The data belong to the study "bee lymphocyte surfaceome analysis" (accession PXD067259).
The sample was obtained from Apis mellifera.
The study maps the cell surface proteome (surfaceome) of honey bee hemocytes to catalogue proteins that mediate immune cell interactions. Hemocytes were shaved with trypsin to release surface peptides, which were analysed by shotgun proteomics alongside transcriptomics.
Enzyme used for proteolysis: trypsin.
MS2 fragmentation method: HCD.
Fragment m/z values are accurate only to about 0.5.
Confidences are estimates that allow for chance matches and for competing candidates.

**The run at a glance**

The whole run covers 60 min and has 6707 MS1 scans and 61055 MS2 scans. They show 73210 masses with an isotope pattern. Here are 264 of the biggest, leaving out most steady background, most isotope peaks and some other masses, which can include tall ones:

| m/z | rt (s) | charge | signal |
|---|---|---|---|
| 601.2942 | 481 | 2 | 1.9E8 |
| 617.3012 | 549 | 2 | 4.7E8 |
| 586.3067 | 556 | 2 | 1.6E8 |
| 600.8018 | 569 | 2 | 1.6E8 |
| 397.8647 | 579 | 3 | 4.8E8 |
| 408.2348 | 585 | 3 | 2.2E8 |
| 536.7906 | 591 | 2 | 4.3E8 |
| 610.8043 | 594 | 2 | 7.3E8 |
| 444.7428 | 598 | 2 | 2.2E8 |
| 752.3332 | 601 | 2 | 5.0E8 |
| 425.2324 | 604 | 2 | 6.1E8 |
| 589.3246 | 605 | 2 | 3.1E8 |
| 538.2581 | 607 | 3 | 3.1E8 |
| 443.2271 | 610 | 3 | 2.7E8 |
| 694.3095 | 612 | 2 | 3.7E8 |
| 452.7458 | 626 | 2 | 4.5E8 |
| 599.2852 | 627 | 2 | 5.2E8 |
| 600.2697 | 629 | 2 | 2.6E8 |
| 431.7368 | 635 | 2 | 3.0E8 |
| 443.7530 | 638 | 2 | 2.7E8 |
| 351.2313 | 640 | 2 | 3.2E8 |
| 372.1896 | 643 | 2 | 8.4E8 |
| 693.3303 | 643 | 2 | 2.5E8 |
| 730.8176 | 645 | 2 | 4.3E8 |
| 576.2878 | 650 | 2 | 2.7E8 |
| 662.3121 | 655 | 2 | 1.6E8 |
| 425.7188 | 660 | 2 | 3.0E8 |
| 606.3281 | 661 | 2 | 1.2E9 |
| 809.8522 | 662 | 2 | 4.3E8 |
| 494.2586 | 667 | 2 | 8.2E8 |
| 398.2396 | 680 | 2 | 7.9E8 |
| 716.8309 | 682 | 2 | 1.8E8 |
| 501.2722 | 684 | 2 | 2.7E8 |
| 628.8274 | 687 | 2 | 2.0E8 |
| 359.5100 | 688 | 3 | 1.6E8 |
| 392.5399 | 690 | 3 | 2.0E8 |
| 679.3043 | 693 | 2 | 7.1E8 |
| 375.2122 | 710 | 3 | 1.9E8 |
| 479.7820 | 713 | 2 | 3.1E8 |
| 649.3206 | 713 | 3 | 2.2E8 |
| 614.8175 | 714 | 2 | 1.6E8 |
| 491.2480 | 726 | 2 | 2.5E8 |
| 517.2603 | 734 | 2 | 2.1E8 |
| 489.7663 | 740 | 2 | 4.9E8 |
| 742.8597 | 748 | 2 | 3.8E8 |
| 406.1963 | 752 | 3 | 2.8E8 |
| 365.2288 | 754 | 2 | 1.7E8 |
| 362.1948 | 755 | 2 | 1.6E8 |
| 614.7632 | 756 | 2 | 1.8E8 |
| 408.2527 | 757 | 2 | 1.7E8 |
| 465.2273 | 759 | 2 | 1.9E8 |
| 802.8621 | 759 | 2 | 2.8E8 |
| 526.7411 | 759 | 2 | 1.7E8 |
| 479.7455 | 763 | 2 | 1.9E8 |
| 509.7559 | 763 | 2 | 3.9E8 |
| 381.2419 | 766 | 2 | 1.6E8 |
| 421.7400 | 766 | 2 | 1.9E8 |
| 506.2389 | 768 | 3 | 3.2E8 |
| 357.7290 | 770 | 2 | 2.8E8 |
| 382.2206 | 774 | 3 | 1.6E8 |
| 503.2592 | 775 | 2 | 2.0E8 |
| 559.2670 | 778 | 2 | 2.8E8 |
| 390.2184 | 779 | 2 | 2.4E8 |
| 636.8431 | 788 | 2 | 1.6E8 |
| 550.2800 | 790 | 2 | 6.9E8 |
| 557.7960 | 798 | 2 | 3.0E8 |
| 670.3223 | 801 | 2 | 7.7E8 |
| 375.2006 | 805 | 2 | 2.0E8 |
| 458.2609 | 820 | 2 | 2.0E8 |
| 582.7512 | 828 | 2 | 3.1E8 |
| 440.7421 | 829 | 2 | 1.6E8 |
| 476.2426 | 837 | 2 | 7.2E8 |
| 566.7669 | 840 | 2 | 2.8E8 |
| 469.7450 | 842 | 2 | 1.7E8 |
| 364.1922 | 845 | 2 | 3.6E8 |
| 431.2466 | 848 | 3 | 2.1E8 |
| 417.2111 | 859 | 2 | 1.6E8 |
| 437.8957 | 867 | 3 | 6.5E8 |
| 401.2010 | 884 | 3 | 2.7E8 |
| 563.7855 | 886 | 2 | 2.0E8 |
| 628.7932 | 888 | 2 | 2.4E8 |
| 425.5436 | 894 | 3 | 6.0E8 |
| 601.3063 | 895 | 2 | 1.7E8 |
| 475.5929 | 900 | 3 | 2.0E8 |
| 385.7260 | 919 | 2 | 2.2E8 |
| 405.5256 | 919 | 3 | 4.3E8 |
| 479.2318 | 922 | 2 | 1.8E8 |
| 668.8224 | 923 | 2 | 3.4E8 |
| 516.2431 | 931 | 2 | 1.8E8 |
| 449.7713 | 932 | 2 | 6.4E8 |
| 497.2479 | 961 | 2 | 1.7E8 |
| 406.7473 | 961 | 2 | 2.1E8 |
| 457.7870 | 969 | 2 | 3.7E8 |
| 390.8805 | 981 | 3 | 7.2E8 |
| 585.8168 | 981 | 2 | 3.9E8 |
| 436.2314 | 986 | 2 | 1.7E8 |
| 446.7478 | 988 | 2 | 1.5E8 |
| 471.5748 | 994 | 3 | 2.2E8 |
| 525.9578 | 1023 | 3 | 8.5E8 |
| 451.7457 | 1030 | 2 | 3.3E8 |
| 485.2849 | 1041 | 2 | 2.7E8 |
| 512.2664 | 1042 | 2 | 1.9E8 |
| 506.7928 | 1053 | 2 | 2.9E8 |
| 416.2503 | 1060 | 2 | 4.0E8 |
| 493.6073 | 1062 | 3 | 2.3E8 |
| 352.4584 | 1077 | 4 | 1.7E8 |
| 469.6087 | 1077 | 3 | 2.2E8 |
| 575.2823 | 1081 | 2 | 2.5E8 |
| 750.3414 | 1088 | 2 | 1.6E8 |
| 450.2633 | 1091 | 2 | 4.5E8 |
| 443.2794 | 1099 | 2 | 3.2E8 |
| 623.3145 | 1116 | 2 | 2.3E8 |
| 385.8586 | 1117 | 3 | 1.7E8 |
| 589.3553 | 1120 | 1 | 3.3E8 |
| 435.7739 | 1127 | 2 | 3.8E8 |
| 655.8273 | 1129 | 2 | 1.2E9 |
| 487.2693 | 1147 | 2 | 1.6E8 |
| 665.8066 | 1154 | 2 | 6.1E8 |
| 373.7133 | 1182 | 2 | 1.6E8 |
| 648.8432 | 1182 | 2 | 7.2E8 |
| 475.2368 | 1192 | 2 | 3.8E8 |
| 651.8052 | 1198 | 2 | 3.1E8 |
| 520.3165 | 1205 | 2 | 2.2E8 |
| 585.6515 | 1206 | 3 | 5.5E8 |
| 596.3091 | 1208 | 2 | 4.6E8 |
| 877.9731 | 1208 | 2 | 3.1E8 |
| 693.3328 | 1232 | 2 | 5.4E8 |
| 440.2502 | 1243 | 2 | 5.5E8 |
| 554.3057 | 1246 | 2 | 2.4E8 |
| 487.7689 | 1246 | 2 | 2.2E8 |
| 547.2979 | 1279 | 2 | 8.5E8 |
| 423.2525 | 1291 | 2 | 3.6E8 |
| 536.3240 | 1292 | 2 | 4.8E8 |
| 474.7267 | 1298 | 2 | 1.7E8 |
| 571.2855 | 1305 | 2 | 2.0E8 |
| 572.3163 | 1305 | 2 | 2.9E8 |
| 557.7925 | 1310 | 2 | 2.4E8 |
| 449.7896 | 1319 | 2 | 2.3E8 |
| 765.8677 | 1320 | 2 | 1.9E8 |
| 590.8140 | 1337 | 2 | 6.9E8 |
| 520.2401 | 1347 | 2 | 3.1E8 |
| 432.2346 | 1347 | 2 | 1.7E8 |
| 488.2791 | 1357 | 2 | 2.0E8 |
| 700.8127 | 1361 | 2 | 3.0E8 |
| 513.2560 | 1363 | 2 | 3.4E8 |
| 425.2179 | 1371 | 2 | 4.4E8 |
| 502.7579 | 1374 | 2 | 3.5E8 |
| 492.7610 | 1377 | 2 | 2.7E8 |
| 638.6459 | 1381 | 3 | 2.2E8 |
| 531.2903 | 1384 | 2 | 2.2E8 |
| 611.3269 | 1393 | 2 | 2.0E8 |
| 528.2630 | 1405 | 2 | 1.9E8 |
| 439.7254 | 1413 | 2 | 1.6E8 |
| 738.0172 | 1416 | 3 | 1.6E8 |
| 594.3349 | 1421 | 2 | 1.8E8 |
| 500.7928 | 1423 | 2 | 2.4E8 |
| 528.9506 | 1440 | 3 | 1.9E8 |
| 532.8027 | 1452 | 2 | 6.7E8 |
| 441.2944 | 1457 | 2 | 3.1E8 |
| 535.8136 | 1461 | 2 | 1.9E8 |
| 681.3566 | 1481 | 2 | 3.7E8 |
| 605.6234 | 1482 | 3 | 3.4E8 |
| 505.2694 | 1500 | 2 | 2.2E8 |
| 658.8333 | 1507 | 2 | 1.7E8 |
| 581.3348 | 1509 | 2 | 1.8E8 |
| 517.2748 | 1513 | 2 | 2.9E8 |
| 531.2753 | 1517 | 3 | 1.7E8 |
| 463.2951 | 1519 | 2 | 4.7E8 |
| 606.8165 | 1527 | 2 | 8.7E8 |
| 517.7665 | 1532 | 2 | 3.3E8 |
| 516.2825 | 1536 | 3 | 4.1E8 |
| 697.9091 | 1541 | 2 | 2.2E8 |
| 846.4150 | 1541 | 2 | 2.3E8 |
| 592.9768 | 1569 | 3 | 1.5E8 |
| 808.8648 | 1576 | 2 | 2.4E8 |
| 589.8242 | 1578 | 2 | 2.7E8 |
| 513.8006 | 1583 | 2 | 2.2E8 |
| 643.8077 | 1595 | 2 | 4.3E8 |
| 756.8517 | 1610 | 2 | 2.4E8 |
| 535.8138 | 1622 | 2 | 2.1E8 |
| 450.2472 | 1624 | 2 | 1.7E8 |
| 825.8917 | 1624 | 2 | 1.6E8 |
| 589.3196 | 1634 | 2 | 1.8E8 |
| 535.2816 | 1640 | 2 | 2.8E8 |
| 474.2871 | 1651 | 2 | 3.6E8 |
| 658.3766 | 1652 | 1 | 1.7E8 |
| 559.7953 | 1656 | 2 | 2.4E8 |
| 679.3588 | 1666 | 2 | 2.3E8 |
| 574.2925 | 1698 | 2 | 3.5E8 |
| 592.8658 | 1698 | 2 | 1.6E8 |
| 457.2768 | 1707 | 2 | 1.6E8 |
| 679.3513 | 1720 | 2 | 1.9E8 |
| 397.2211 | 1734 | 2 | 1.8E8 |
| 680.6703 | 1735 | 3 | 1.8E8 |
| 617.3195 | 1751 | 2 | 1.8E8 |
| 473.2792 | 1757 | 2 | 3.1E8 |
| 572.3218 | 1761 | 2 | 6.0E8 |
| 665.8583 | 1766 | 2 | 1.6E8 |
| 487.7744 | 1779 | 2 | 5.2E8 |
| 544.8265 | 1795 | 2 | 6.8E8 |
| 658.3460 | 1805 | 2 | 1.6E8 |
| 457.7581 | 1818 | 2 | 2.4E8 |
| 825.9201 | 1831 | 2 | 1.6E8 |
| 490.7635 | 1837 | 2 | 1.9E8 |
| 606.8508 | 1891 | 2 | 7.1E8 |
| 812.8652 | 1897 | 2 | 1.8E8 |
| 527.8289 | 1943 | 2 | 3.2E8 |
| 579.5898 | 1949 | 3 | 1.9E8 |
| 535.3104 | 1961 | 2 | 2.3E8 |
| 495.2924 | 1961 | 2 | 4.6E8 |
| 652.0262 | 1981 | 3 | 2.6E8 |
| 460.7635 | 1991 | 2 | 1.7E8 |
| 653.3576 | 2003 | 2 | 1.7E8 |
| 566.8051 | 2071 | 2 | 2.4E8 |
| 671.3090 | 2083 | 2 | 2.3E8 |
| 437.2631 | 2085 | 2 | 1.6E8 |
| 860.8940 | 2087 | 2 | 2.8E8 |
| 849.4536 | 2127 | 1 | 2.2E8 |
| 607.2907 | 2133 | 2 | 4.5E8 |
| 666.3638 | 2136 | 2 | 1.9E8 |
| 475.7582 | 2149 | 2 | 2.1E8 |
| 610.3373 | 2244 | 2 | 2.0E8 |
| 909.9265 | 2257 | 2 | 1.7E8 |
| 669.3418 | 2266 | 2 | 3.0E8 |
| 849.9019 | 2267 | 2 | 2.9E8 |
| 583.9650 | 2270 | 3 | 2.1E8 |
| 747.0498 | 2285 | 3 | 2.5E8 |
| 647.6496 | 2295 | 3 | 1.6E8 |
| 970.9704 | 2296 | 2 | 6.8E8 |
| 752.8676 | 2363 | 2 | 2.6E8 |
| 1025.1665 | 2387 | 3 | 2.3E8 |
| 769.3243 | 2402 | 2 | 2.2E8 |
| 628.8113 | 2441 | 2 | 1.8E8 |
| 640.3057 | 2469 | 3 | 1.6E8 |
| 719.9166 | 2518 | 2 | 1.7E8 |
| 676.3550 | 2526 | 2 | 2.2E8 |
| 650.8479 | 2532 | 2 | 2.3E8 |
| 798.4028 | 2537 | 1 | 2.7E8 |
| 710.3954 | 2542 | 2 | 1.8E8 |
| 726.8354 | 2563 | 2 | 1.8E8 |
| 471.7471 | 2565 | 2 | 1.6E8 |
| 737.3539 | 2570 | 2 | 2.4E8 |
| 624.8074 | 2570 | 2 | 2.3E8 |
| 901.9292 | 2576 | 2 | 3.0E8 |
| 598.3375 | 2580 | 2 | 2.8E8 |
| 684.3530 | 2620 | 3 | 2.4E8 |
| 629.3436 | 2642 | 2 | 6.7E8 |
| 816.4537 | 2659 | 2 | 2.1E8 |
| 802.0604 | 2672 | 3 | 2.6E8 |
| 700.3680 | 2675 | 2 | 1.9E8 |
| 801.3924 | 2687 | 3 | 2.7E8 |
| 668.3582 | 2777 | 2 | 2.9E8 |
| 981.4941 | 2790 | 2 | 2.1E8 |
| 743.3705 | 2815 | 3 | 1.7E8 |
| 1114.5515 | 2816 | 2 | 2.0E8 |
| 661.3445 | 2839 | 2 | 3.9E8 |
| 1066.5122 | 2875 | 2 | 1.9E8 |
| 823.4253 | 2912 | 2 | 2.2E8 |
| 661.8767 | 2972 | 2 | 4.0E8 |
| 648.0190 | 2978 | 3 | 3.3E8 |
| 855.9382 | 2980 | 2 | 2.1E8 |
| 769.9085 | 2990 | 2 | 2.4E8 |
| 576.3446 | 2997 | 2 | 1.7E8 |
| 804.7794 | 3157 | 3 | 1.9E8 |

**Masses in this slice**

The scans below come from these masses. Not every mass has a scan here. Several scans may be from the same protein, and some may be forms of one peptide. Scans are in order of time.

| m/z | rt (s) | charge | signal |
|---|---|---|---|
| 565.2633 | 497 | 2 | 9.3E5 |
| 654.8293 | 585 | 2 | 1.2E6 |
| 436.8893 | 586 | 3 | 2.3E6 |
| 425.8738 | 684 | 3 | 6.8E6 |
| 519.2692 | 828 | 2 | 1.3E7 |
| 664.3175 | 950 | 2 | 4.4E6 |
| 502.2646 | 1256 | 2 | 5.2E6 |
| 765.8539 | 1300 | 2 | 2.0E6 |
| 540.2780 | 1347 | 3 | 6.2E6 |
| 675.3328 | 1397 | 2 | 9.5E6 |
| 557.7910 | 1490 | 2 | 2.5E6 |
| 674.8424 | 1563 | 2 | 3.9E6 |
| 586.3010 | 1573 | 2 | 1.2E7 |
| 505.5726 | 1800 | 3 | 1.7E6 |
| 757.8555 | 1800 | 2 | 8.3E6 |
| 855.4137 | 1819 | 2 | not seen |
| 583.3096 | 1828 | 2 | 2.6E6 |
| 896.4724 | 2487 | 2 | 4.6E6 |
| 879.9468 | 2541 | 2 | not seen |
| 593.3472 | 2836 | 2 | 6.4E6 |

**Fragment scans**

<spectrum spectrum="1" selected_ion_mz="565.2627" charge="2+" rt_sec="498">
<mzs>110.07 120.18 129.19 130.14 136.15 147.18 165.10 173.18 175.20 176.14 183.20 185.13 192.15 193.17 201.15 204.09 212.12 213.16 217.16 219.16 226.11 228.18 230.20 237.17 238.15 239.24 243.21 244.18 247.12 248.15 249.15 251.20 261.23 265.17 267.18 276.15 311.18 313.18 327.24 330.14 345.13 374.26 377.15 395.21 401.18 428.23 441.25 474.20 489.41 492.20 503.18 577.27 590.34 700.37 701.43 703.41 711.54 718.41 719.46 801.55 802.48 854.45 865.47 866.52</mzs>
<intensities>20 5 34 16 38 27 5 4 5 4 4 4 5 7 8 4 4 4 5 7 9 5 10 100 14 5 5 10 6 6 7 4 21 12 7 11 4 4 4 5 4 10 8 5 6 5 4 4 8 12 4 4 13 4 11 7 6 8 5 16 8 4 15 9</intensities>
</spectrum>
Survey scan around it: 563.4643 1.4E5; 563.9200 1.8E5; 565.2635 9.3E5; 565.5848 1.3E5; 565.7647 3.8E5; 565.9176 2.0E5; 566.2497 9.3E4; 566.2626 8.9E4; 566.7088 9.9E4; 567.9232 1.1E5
Rank 1: TYM(+15.99)QTDINK, near certain, 99%
Source protein: Sister chromatid cohesion protein PDS5 homolog B-B isoform X1 (551462, A0A7M7GL74)
Identified fragments:
y1	147.18
y2	261.23
y3	374.26
y4	489.41
y5	590.34
y6	718.41
y7	865.47
b2	265.17
y1-H2O	129.19
y2-H2O	243.21
y2-NH3	244.18
y6-H2O	700.37
y6-NH3	701.43
b2-H2O	247.12
a2	237.17
immonium Y	136.15
y7 13C	866.52

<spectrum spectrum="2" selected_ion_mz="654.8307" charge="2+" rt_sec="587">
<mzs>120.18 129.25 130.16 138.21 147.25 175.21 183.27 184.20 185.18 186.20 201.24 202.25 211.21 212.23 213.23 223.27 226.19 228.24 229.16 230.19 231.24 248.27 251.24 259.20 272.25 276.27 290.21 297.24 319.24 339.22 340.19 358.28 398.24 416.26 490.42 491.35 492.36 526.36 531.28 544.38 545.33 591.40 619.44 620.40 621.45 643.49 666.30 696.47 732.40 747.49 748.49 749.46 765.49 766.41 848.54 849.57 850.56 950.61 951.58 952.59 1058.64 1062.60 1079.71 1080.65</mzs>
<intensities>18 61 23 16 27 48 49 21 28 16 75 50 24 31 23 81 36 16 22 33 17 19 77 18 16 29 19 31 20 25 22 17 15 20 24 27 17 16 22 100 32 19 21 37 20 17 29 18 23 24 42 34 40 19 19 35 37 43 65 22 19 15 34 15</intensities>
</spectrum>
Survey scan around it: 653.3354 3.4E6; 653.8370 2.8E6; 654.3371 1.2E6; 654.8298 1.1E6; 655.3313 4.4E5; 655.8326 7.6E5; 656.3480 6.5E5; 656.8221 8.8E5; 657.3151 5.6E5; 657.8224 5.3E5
Rank 1: HLNDADVPQATK, near certain, 99%
Source protein: Sister chromatid cohesion protein PDS5 homolog B-B isoform X1 (551462, A0A7M7GL74)
Identified fragments:
y1	147.25
y2	248.27
y3	319.24
y5	544.38
y6	643.49
y10	1058.64
b2	251.24
b6	666.30
b7	765.49
y1-H2O	129.25
y5-H2O	526.36
b7-H2O	747.49
a2	223.27
y5 13C	545.33
b7 13C	766.41

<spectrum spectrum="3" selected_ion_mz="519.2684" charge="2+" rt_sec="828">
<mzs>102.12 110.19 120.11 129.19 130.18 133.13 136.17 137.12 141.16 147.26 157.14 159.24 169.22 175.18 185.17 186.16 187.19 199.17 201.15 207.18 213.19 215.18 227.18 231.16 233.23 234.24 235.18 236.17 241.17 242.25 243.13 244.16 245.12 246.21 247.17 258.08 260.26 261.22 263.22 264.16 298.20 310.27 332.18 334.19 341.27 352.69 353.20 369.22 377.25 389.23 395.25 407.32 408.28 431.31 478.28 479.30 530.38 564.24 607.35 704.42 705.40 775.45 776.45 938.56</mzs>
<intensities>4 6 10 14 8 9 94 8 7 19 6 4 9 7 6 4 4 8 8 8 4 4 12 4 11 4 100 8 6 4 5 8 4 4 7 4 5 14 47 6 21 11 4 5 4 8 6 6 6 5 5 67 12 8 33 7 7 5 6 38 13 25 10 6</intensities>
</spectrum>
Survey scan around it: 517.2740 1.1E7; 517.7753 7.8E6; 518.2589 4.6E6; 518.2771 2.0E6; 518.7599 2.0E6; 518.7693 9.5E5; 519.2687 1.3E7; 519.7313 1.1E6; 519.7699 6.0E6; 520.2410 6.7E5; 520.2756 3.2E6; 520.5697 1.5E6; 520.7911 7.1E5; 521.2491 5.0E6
Rank 1: VYAPEAPYK, near certain, 99%
Source protein: Sister chromatid cohesion protein PDS5 homolog B-B isoform X1 (551462, A0A7M7GL74)
Identified fragments:
y1	147.26
y2	310.27
y3	407.32
y4	478.28
y5	607.35
y6	704.42
y6^2+	352.69
y7	775.45
y8	938.56
b2	263.22
b3	334.19
b4	431.31
y1-H2O	129.19
y3-H2O	389.23
a2	235.18
immonium Y	136.17
y3 13C	408.28
y4 13C	479.30
y6 13C	705.40
y7 13C	776.45

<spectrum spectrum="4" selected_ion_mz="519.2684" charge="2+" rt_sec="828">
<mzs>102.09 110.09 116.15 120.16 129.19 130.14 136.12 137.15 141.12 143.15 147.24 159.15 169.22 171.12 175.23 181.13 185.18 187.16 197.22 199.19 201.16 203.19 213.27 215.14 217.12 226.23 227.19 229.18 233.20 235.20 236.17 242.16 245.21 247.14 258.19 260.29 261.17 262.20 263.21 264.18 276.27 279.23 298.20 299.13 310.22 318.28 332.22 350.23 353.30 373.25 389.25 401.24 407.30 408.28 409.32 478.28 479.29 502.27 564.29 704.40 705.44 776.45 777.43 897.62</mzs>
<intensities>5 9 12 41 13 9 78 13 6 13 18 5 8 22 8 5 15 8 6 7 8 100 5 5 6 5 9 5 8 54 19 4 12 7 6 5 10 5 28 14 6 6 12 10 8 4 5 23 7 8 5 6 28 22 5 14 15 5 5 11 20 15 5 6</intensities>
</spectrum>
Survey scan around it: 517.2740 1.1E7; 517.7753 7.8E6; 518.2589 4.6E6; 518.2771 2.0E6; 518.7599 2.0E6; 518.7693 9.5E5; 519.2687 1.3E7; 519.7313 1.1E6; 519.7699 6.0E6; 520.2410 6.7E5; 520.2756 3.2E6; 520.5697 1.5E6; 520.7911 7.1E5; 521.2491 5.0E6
Same precursor as scan 3 and at about the same time. Recurring here: that scan's b2, y1, y2, y3, y4 and y6.
Rank 1: VYAPEAPYK, near certain, 99%
Source protein: Sister chromatid cohesion protein PDS5 homolog B-B isoform X1 (551462, A0A7M7GL74)
Identified fragments:
y1	147.24
y2	310.22
y3	407.30
y4	478.28
y6	704.40
b2	263.21
y1-H2O	129.19
y3-H2O	389.25
b2-H2O	245.21
a2	235.20
immonium Y	136.12

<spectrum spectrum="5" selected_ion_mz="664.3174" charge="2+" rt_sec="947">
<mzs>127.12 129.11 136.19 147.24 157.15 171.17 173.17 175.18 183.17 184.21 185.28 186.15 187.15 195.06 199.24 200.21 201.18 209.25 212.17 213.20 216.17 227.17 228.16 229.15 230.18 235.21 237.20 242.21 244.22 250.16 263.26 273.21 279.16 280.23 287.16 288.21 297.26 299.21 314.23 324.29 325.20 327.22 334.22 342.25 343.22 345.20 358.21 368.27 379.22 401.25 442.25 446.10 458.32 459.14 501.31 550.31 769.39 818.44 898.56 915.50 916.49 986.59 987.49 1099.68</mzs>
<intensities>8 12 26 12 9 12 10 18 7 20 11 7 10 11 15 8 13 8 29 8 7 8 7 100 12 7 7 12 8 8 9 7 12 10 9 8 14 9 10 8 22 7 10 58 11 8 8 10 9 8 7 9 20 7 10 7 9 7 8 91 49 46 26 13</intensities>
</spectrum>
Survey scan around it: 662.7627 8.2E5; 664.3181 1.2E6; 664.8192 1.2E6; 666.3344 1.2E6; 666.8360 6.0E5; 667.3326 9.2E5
Rank 1: NNLAPTSEYYR, near certain, 99%
Source protein: Sister chromatid cohesion protein PDS5 homolog B-B isoform X1 (551462, A0A7M7GL74)
Identified fragments:
y1	175.18
y3	501.31
y6	818.44
y7	915.50
y7^2+	458.32
y8	986.59
y9	1099.68
y9^2+	550.31
b2	229.15
b3	342.25
y1-H2O	157.15
y7-NH3	898.56
b2-NH3	212.17
b3-H2O	324.29
b3-NH3	325.20
a2	201.18
a3	314.23
immonium Y	136.19
y7 13C	916.49
y8 13C	987.49

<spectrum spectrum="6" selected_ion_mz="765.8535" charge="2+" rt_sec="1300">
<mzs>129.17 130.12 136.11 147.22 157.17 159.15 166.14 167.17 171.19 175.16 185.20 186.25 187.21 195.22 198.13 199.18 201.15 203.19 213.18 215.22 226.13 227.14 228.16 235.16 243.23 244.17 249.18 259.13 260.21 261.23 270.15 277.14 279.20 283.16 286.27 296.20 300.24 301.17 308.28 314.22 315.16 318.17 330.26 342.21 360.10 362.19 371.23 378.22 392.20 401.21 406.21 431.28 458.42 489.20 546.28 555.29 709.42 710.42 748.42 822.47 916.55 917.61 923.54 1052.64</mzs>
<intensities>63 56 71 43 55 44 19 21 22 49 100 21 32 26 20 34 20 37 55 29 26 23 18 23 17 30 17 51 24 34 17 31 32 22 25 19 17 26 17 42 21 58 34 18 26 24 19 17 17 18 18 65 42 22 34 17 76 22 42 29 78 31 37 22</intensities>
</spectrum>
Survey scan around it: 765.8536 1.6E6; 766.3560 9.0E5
Rank 1: TTEM(+15.99)ETIYDLGNK, near certain, 99%
Source protein: RuvB-like helicase (726816, A0A7M7GSC8)
Identified fragments:
y1	147.22
y2	261.23
y3	318.17
y4	431.28
y5	546.28
y6	709.42
y7	822.47
y8	923.54
y9	1052.64
b2	203.19
y1-H2O	129.17
y2-H2O	243.23
y3-H2O	300.24
y3-NH3	301.17
b2-H2O	185.20
b3-H2O	314.22
a2	175.16
immonium Y	136.11
y6 13C	710.42

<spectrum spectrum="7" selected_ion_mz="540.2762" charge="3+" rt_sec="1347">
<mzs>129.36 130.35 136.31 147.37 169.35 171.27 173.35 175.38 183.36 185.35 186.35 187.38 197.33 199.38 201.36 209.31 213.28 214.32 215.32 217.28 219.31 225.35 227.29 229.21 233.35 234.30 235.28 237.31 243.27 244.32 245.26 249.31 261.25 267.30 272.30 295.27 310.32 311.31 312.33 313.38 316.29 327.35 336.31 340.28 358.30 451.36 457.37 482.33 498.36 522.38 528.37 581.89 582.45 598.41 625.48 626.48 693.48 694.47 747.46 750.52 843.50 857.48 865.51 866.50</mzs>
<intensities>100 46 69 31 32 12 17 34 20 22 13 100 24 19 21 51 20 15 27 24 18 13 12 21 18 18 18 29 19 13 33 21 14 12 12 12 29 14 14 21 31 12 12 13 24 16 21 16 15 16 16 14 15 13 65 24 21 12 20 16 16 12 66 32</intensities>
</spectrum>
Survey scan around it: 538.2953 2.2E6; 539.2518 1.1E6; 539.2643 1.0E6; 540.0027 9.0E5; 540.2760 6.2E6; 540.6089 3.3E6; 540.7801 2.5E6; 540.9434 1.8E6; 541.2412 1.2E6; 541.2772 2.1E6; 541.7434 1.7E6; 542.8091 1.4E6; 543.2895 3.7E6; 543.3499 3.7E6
Rank 1: KLDELEEHPAFYK, near certain, 99%
Source protein: Gamma-glutamylcyclotransferase family protein (LOC550955, A0A7M7GKQ5)
Identified fragments:
y1	147.37
y2	310.32
y3	457.37
y4	528.37
y5	625.48
b7	857.48
b10^2+	581.89
y1-H2O	129.36
b3-NH3	340.28
immonium Y	136.31
y5 13C	626.48

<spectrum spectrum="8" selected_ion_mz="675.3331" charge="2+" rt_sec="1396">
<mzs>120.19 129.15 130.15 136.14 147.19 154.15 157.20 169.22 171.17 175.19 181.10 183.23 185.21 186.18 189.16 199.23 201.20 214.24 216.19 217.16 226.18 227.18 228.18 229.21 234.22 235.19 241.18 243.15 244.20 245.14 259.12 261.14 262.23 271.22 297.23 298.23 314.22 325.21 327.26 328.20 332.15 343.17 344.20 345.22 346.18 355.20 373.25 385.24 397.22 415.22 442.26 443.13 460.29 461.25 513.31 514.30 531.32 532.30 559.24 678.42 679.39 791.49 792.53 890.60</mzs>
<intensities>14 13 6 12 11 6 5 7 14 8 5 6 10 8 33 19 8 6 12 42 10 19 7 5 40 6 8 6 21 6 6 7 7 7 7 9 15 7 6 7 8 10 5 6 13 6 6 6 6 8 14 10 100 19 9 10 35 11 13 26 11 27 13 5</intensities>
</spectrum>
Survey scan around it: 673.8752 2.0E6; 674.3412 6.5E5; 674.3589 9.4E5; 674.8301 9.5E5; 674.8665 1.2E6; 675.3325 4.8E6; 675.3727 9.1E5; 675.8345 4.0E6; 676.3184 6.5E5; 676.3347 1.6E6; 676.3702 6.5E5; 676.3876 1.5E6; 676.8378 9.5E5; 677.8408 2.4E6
Rank 1: SEENVLFAPESK, near certain, 99%
Source protein: Gamma-glutamylcyclotransferase family protein (LOC550955, A0A7M7GKQ5)
Identified fragments:
y1	147.19
y2	234.22
y4	460.29
y5	531.32
y6	678.42
y7	791.49
b2	217.16
b3	346.18
b5	559.24
y1-H2O	129.15
y2-H2O	216.19
y3-H2O	345.22
y5-H2O	513.31
y5-NH3	514.30
b2-H2O	199.23
b3-H2O	328.20
a2	189.16
b4-H2O or y4-H2O	442.26
immonium F	120.19
y4 13C	461.25
y5 13C	532.30
y6 13C	679.39
y7 13C	792.53

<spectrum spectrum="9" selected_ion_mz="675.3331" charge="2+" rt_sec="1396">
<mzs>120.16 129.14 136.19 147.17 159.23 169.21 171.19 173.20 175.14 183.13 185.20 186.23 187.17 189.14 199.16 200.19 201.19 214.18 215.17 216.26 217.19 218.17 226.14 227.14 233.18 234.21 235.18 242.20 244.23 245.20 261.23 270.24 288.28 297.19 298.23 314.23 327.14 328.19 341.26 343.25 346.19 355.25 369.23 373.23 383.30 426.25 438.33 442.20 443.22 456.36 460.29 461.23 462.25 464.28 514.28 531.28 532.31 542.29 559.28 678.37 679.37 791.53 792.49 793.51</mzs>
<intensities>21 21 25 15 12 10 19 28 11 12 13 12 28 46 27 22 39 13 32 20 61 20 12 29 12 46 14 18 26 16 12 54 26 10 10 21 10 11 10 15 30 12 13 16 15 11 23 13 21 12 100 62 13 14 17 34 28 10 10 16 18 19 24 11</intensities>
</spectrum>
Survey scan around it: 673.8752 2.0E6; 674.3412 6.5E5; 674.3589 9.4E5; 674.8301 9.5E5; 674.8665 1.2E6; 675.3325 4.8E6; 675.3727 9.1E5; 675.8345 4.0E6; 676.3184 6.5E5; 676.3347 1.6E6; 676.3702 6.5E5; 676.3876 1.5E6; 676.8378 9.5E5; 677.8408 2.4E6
Same precursor as scan 8 and at about the same time. The peaks in common include scan 8's b3, b5, y1, y2, y4, y5, y6 and y7.
Rank 1: SEENVLFAPESK, near certain, 99%
Source protein: Gamma-glutamylcyclotransferase family protein (LOC550955, A0A7M7GKQ5)
Identified fragments:
y1	147.17
y2	234.21
y4	460.29
y5	531.28
y6	678.37
y7	791.53
b2	217.19
b3	346.19
b5	559.28
y1-H2O	129.14
y5-NH3	514.28
b2-H2O	199.16
b3-H2O	328.19
b4-H2O	442.20
b5-NH3	542.29
a2	189.14
b4-NH3 or y4-NH3	443.22
immonium F	120.16

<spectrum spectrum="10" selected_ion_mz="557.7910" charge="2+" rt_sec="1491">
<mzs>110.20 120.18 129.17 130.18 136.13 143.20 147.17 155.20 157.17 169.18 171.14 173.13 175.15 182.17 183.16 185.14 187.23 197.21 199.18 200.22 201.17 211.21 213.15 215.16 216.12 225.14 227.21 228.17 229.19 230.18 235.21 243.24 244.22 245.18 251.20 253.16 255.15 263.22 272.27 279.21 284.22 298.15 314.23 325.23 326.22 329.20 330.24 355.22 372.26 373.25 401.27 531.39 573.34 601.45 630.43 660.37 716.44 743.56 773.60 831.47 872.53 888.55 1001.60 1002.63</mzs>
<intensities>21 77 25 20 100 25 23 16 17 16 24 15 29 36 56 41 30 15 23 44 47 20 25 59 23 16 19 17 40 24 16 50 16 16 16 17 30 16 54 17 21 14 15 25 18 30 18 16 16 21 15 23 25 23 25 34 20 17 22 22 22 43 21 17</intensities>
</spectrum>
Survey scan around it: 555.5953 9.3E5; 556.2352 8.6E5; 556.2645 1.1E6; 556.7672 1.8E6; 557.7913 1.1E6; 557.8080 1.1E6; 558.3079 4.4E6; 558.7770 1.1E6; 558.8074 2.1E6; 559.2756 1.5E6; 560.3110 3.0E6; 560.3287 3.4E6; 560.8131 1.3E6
Rank 1: LGLDDSLEPR, very likely, 90%
Source protein: RuvB-like helicase (726816, A0A7M7GSC8)
Identified fragments:
y1	175.15
y2	272.27
y3	401.27
y6	716.44
y7	831.47
y9	1001.60
b2	171.14
b3	284.22
y1-H2O	157.17
a2	143.20
y5 or b6	601.45

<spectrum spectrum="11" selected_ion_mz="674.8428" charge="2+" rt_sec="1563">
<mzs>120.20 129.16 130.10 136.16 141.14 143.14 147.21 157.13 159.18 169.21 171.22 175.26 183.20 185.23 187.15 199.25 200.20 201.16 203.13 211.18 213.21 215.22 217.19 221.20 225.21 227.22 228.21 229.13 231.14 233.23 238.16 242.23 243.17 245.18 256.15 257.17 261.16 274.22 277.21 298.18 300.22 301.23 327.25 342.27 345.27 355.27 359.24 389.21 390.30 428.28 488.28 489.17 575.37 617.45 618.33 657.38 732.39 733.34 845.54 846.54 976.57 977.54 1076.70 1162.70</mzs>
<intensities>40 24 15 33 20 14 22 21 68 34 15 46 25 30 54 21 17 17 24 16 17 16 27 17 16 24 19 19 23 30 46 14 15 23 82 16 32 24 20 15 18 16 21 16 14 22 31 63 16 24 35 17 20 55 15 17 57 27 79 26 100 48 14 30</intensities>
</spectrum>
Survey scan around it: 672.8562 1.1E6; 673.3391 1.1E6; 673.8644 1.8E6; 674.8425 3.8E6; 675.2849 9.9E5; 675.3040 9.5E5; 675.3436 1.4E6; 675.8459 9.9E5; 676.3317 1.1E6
Rank 1: VSSVMIDEEAIR, near certain, 99%
Source protein: Sister chromatid cohesion protein PDS5 homolog B-B isoform X1 (551462, A0A7M7GL74)
Identified fragments:
y1	175.26
y3	359.24
y4	488.28
y6	732.39
y7	845.54
y8	976.57
y10	1162.70
b2	187.15
b3	274.22
y1-H2O	157.13
y3-NH3	342.27
b2-H2O	169.21
b3-H2O	256.15
b4-H2O	355.27
a2	159.18
a4	345.27
y5 or b6	617.45
y6 13C	733.34
y7 13C	846.54
y8 13C	977.54

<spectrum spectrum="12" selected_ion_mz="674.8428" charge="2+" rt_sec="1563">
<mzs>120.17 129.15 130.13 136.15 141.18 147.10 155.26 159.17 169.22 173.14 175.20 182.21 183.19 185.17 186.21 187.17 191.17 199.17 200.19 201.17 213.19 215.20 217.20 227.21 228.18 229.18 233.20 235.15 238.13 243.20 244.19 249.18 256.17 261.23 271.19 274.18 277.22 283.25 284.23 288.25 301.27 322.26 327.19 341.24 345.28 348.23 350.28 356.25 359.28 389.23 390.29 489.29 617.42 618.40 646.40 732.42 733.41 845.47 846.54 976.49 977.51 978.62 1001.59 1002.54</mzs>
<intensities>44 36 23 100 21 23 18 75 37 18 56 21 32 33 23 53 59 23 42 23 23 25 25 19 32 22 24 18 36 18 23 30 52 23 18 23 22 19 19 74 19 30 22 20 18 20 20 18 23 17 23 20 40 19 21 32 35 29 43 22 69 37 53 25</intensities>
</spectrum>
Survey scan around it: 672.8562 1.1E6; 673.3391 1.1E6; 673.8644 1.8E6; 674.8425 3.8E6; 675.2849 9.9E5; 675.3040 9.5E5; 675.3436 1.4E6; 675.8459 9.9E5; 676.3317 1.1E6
The same precursor as scan 11 and at about the same time. Shared peaks include that scan's b2, b3, y1, y3, y6, y7 and y8.
Rank 1: VSSVMIDEEAIR, near certain, 99%
Source protein: Sister chromatid cohesion protein PDS5 homolog B-B isoform X1 (551462, A0A7M7GL74)
Identified fragments:
y1	175.20
y2	288.25
y3	359.28
y6	732.42
y7	845.47
y8	976.49
b2	187.17
b3	274.18
y2-NH3	271.19
y3-H2O	341.24
b2-H2O	169.22
b3-H2O	256.17
a2	159.17
a4	345.28
y5 or b6	617.42

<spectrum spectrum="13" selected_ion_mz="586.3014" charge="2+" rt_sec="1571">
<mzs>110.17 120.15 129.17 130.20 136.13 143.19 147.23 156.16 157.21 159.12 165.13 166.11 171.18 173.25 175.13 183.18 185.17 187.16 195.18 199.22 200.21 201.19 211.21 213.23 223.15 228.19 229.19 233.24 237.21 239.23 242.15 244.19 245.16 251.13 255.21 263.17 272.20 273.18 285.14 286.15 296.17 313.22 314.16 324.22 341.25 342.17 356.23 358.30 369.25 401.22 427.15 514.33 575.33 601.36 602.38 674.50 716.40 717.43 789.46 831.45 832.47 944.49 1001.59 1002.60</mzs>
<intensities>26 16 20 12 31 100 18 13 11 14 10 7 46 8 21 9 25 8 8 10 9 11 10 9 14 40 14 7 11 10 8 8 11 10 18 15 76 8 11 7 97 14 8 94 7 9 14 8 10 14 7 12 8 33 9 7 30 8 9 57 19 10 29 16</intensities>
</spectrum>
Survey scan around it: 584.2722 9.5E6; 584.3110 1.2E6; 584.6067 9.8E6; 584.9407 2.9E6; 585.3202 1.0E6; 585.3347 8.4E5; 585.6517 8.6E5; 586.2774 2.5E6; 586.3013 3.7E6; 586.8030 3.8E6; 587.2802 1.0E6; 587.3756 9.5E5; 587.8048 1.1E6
Relative to scan 10, the neutral mass is about 57.02 Da heavier. Recurring here: scan 10's y1, y2, y3, y6, y7 and y9. Moved by the same mass: scan 10's b2 to 228.19 (b3 here), b3 to 341.25 (b4 here).
Rank 1: GLGLDDSLEPR, near certain, 99%
Source protein: RuvB-like helicase (726816, A0A7M7GSC8)
Identified fragments:
y1	175.13
y2	272.20
y3	401.22
y4	514.33
y5	601.36
y6	716.40
y7	831.45
y8	944.49
y9	1001.59
b2	171.18
b3	228.19
b4	341.25
y2-NH3	255.21
a2	143.19
a4	313.22
y5 13C	602.38
y6 13C	717.43
y7 13C	832.47
y9 13C	1002.60

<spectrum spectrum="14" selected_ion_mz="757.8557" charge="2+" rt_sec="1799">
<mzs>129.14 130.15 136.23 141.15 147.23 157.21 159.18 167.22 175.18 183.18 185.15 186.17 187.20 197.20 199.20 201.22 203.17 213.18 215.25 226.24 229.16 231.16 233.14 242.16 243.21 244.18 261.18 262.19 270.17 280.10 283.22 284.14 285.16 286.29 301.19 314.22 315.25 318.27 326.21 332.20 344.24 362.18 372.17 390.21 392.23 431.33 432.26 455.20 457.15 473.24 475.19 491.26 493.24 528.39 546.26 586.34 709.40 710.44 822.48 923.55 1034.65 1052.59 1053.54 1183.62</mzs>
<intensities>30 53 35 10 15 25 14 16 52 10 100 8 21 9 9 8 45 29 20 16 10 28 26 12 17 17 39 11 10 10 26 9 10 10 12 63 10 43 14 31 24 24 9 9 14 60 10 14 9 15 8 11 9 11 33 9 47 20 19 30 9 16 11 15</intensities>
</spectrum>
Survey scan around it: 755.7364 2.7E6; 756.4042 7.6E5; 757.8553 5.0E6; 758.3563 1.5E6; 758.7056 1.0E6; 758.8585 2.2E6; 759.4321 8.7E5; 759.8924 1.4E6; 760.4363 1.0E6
Against scan 6, the neutral mass is about 16.00 Da lighter. The peaks in common include scan 6's y2, y3, y4, y5, y6, y7, y8 and y9.
Rank 1: TTEMETIYDLGNK, near certain, 99%
Source protein: RuvB-like helicase (726816, A0A7M7GSC8)
Identified fragments:
y1	147.23
y2	261.18
y3	318.27
y4	431.33
y5	546.26
y6	709.40
y7	822.48
y8	923.55
y9	1052.59
y10	1183.62
b2	203.17
b3	332.20
y1-H2O	129.14
y1-NH3	130.15
y2-H2O	243.21
y2-NH3	244.18
y3-NH3	301.19
b2-H2O	185.15
b3-H2O	314.22
a2	175.18
immonium Y	136.23
y4 13C	432.26
y6 13C	710.44
y9 13C	1053.54

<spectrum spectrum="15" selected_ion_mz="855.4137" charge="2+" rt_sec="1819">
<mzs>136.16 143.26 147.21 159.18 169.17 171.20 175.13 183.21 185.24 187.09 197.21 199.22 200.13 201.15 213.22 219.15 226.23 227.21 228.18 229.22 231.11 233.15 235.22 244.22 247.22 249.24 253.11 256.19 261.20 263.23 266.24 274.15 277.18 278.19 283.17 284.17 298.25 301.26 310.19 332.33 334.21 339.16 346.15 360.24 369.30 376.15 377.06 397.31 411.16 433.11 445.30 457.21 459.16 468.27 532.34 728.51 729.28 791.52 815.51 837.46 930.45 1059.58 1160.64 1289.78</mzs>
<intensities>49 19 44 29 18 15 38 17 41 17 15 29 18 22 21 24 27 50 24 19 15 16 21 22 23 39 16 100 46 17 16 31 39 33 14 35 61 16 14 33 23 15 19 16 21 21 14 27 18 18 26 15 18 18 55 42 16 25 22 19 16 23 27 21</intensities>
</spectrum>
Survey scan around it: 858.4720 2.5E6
Rank 1: SSVFETEDSPVSLANK, near certain, 99%
Source protein: Zinc finger protein 808 (LOC100578888, A0A7M7GAK3)
Identified fragments:
y1	147.21
y2	261.20
y3	332.33
y4	445.30
y5	532.34
y7	728.51
y8	815.51
y9	930.45
y10	1059.58
y11	1160.64
y12	1289.78
b2	175.13
b3	274.15
y2-NH3	244.22
b3-H2O	256.19

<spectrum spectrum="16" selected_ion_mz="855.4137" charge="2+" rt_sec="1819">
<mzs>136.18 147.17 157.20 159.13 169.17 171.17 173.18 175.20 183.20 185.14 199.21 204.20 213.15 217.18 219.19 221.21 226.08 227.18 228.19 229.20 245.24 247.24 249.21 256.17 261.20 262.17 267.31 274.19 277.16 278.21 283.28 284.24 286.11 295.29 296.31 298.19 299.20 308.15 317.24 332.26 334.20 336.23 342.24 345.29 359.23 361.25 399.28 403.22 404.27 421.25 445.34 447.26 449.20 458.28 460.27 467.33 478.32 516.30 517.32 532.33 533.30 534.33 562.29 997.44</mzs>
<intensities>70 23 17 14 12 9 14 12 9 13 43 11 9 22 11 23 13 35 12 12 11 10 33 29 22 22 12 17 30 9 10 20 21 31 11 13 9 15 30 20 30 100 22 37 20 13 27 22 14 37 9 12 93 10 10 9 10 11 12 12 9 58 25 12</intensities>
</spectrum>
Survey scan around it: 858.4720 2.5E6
The same precursor as scan 15 and at about the same time. Shared peaks include that scan's b2, b3, y2, y3 and y4.
Rank 1: SSVFETEDSPVSLANK, very likely, 90%
Source protein: Zinc finger protein 808 (LOC100578888, A0A7M7GAK3)
Identified fragments:
y2	261.20
y3	332.26
y4	445.34
b2	175.20
b3	274.19
b4	421.25
b2-H2O	157.20
b3-H2O	256.17
b4-H2O	403.22
y1 or a2	147.17
y5 or b5-H2O	532.33

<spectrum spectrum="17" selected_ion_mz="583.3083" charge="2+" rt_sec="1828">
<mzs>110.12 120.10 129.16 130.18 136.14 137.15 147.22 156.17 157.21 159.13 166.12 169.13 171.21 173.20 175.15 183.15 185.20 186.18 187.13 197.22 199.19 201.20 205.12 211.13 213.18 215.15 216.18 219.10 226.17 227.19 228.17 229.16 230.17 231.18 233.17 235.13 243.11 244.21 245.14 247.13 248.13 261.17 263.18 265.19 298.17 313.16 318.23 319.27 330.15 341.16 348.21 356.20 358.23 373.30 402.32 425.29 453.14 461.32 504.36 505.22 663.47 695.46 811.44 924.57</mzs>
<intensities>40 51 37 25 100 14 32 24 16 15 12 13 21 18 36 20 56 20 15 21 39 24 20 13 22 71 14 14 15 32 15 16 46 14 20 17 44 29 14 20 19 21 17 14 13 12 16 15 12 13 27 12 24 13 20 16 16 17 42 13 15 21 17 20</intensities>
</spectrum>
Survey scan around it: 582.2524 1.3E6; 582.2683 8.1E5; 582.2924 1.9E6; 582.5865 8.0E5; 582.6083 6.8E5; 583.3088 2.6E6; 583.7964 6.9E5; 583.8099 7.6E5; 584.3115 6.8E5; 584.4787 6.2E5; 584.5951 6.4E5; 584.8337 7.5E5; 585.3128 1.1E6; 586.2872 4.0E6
Rank 1: IEDISFLSNK, near certain, 98%
Source protein: Gamma-glutamylcyclotransferase family protein (LOC550955, A0A7M7GKQ5)
Identified fragments:
y1	147.22
y2	261.17
y3	348.21
y4	461.32
y6	695.46
b2	243.11
b3	358.23
y1-H2O	129.16
a2	215.15
a3 or y3-H2O	330.15
immonium F	120.10

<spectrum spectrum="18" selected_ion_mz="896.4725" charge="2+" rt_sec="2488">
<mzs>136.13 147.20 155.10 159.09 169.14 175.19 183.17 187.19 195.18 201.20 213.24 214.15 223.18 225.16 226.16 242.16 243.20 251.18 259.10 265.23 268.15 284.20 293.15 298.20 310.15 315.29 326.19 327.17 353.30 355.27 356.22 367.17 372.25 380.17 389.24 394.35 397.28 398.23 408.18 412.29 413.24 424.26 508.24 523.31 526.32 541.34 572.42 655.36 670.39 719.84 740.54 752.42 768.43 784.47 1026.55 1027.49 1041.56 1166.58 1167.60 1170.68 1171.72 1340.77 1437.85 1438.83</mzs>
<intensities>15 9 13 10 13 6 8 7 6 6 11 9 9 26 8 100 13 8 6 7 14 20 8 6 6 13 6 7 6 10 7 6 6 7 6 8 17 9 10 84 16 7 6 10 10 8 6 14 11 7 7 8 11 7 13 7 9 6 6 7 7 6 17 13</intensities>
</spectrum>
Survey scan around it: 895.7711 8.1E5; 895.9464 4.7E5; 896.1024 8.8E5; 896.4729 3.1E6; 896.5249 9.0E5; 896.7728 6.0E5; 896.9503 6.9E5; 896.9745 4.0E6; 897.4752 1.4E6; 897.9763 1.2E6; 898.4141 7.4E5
Rank 1: IQLPGLEEEIEEPPAK, near certain, 99%
Source protein: Sister chromatid cohesion protein PDS5 homolog B-B isoform X1 (551462, A0A7M7GL74)
Identified fragments:
y1	147.20
y3	315.29
y4	412.29
y5	541.34
y6	670.39
y9	1041.56
y10	1170.68
y12	1340.77
y13	1437.85
b2	242.16
b3	355.27
y2-NH3	201.20
y3-NH3	298.20
y4-H2O	394.35
y5-H2O	523.31
b2-NH3	225.16
a3	327.17
a4	424.26
y4 13C	413.24
y13 13C	1438.83

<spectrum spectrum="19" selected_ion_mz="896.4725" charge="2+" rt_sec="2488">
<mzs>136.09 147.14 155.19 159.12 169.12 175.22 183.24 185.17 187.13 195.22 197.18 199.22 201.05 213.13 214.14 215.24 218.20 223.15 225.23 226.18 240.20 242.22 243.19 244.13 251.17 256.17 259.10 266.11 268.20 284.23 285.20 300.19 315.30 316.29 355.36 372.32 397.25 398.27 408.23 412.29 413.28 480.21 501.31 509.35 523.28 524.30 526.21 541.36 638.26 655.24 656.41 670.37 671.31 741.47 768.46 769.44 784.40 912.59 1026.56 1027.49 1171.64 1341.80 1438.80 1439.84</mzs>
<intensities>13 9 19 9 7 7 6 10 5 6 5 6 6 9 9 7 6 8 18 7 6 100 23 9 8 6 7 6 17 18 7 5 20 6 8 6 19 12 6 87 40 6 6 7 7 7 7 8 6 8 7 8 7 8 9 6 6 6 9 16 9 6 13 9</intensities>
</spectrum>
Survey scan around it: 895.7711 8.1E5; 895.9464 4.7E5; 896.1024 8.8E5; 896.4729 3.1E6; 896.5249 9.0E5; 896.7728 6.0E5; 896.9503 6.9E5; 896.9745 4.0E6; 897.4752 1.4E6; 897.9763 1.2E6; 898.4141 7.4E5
The same precursor as scan 18 and at about the same time. The peaks in common include scan 18's b2, b3, y1, y3, y4, y5 and y6.
Rank 1: IQLPGLEEEIEEPPAK, near certain, 99%
Source protein: Sister chromatid cohesion protein PDS5 homolog B-B isoform X1 (551462, A0A7M7GL74)
Identified fragments:
y1	147.14
y2	218.20
y3	315.30
y4	412.29
y5	541.36
y6	670.37
y8	912.59
b2	242.22
b3	355.36
b5	509.35
y2-NH3	201.05
y5-H2O	523.28
y5-NH3	524.30
b2-NH3	225.23

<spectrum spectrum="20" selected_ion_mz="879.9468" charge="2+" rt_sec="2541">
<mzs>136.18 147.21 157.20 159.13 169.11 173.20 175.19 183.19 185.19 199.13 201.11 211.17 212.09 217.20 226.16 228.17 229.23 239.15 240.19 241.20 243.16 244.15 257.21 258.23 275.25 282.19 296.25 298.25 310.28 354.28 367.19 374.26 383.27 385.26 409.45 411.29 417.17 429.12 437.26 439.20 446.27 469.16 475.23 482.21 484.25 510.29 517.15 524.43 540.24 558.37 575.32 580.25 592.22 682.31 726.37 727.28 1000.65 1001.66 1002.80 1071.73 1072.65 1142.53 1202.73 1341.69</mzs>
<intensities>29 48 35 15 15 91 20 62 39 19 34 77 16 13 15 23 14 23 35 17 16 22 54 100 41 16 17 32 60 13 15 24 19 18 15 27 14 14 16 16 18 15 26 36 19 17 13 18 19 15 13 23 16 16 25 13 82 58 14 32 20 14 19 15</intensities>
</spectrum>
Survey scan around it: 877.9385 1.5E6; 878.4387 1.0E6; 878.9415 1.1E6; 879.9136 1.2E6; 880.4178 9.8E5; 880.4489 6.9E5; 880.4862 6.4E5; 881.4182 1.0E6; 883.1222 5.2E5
Rank 1: ALENEMAPVVIMATNR, likely, 80%
Source protein: RuvB-like helicase (726816, A0A7M7GSC8), if the peptide is right
Identified fragments:
y1	175.19
y5	592.22
y9	1000.65
y10	1071.73
y11	1202.73
b2	185.19
y5-NH3	575.32
b3-H2O	296.25
b4-NH3	411.29
b5-NH3	540.24
a2	157.20
y9 13C	1001.66
y10 13C	1072.65

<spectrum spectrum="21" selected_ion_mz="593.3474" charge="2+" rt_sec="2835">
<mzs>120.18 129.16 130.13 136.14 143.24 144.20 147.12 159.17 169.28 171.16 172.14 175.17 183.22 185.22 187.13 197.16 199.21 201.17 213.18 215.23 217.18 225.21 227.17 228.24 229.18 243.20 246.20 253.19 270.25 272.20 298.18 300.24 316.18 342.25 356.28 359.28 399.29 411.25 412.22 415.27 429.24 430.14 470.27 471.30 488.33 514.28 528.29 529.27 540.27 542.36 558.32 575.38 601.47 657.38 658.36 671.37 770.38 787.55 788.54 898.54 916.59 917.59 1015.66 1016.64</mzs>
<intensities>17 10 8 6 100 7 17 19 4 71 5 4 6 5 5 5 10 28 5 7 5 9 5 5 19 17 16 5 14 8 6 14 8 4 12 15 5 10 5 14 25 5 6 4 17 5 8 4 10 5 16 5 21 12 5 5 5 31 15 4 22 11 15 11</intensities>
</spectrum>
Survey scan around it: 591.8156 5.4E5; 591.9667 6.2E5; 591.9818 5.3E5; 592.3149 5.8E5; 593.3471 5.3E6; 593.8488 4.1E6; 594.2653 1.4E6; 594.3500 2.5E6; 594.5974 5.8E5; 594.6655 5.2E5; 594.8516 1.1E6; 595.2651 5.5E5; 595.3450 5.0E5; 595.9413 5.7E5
Rank 1: AVVEWLEIVK, near certain, 99%
Source protein: Sister chromatid cohesion protein PDS5 homolog B-B isoform X1 (551462, A0A7M7GL74)
Identified fragments:
y1	147.12
y2	246.20
y3	359.28
y4	488.33
y5	601.47
y6	787.55
y7	916.59
y8	1015.66
b2	171.16
b3	270.25
b4	399.29
y1-H2O	129.16
y2-H2O	228.24
y2-NH3	229.18
y3-NH3	342.25
y4-H2O	470.27
y7-H2O	898.54
b3-NH3	253.19
a2	143.24
immonium W	159.17
y6 13C	788.54
y7 13C	917.59
y8 13C	1016.64

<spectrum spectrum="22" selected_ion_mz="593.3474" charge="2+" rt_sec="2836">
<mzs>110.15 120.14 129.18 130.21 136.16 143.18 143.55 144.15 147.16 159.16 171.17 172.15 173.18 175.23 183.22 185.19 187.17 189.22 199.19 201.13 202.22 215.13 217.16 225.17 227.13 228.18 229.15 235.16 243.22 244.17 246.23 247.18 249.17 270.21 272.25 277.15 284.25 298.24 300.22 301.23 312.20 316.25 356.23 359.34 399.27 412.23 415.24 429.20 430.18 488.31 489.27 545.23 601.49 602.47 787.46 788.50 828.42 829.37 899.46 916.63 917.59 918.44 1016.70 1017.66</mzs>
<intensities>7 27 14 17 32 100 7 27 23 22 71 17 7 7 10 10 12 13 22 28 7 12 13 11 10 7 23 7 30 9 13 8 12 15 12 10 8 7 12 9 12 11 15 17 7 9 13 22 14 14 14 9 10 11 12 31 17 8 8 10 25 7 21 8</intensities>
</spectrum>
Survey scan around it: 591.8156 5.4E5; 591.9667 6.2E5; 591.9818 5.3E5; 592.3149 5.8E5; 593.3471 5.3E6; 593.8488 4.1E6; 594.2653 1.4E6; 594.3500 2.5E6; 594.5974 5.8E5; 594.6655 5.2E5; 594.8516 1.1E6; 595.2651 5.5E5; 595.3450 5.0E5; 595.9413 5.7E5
Same precursor as scan 21 and at about the same time. Recurring here: scan 21's b4, y1, y2, y3, y4, y5, y6 and y7.
Rank 1: AVVEWLEIVK, near certain, 99%
Source protein: Sister chromatid cohesion protein PDS5 homolog B-B isoform X1 (551462, A0A7M7GL74)
Identified fragments:
y1	147.16
y2	246.23
y3	359.34
y4	488.31
y5	601.49
y6	787.46
y7	916.63
b2	171.17
b3	270.21
b4	399.27
y1-H2O	129.18
y2-NH3	229.15
y7-NH3	899.46
a2	143.18
immonium W	159.16

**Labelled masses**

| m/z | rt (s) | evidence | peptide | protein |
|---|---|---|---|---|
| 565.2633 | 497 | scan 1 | TYM(+15.99)QTDINK | Sister chromatid cohesion protein PDS5 homolog B-B isoform X1 (A0A7M7GL74) |
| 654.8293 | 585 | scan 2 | HLNDADVPQATK | Sister chromatid cohesion protein PDS5 homolog B-B isoform X1 (A0A7M7GL74) |
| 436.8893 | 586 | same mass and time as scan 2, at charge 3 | HLNDADVPQATK | Sister chromatid cohesion protein PDS5 homolog B-B isoform X1 (A0A7M7GL74) |
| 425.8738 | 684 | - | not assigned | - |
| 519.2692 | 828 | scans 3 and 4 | VYAPEAPYK | Sister chromatid cohesion protein PDS5 homolog B-B isoform X1 (A0A7M7GL74) |
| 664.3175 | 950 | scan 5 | NNLAPTSEYYR | Sister chromatid cohesion protein PDS5 homolog B-B isoform X1 (A0A7M7GL74) |
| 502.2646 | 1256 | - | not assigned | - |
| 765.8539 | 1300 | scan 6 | TTEM(+15.99)ETIYDLGNK | RuvB-like helicase (A0A7M7GSC8) |
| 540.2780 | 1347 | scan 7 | KLDELEEHPAFYK | Gamma-glutamylcyclotransferase family protein (A0A7M7GKQ5) |
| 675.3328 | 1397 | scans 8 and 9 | SEENVLFAPESK | Gamma-glutamylcyclotransferase family protein (A0A7M7GKQ5) |
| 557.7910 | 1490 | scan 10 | LGLDDSLEPR | RuvB-like helicase (A0A7M7GSC8) |
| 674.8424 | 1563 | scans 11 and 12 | VSSVMIDEEAIR | Sister chromatid cohesion protein PDS5 homolog B-B isoform X1 (A0A7M7GL74) |
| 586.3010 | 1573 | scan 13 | GLGLDDSLEPR | RuvB-like helicase (A0A7M7GSC8) |
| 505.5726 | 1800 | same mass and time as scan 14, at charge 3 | TTEMETIYDLGNK | RuvB-like helicase (A0A7M7GSC8) |
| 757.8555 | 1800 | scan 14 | TTEMETIYDLGNK | RuvB-like helicase (A0A7M7GSC8) |
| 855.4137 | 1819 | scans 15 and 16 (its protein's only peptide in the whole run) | SSVFETEDSPVSLANK | Zinc finger protein 808 (A0A7M7GAK3) (rests on one peptide) |
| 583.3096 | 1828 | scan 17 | IEDISFLSNK | Gamma-glutamylcyclotransferase family protein (A0A7M7GKQ5) |
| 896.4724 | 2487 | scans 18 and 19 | IQLPGLEEEIEEPPAK | Sister chromatid cohesion protein PDS5 homolog B-B isoform X1 (A0A7M7GL74) |
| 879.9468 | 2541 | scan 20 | ALENEMAPVVIMATNR (uncertain) | RuvB-like helicase (A0A7M7GSC8), if the peptide is right |
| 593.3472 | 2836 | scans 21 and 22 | AVVEWLEIVK | Sister chromatid cohesion protein PDS5 homolog B-B isoform X1 (A0A7M7GL74) |

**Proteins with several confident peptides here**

- Scans 1, 2, 3, 4, 5, 11, 12, 18, 19, 21 and 22: 7 peptides of Sister chromatid cohesion protein PDS5 homolog B-B isoform X1 (551462, A0A7M7GL74). These scans cover residues 80-88, 412-423, 498-507, 597-608, 745-755, 956-964 and 1189-1204 of its 1215 residues.
- Scans 6, 10, 13 and 14: 3 peptides of RuvB-like helicase (726816, A0A7M7GSC8). These scans cover residues 29-39 and 164-176 of its 462 residues. Scan 20 may belong here too.
- Scans 7, 8, 9 and 17: 3 peptides of Gamma-glutamylcyclotransferase family protein (LOC550955, A0A7M7GKQ5). These scans cover residues 28-37, 140-152 and 154-165 of its 229 residues.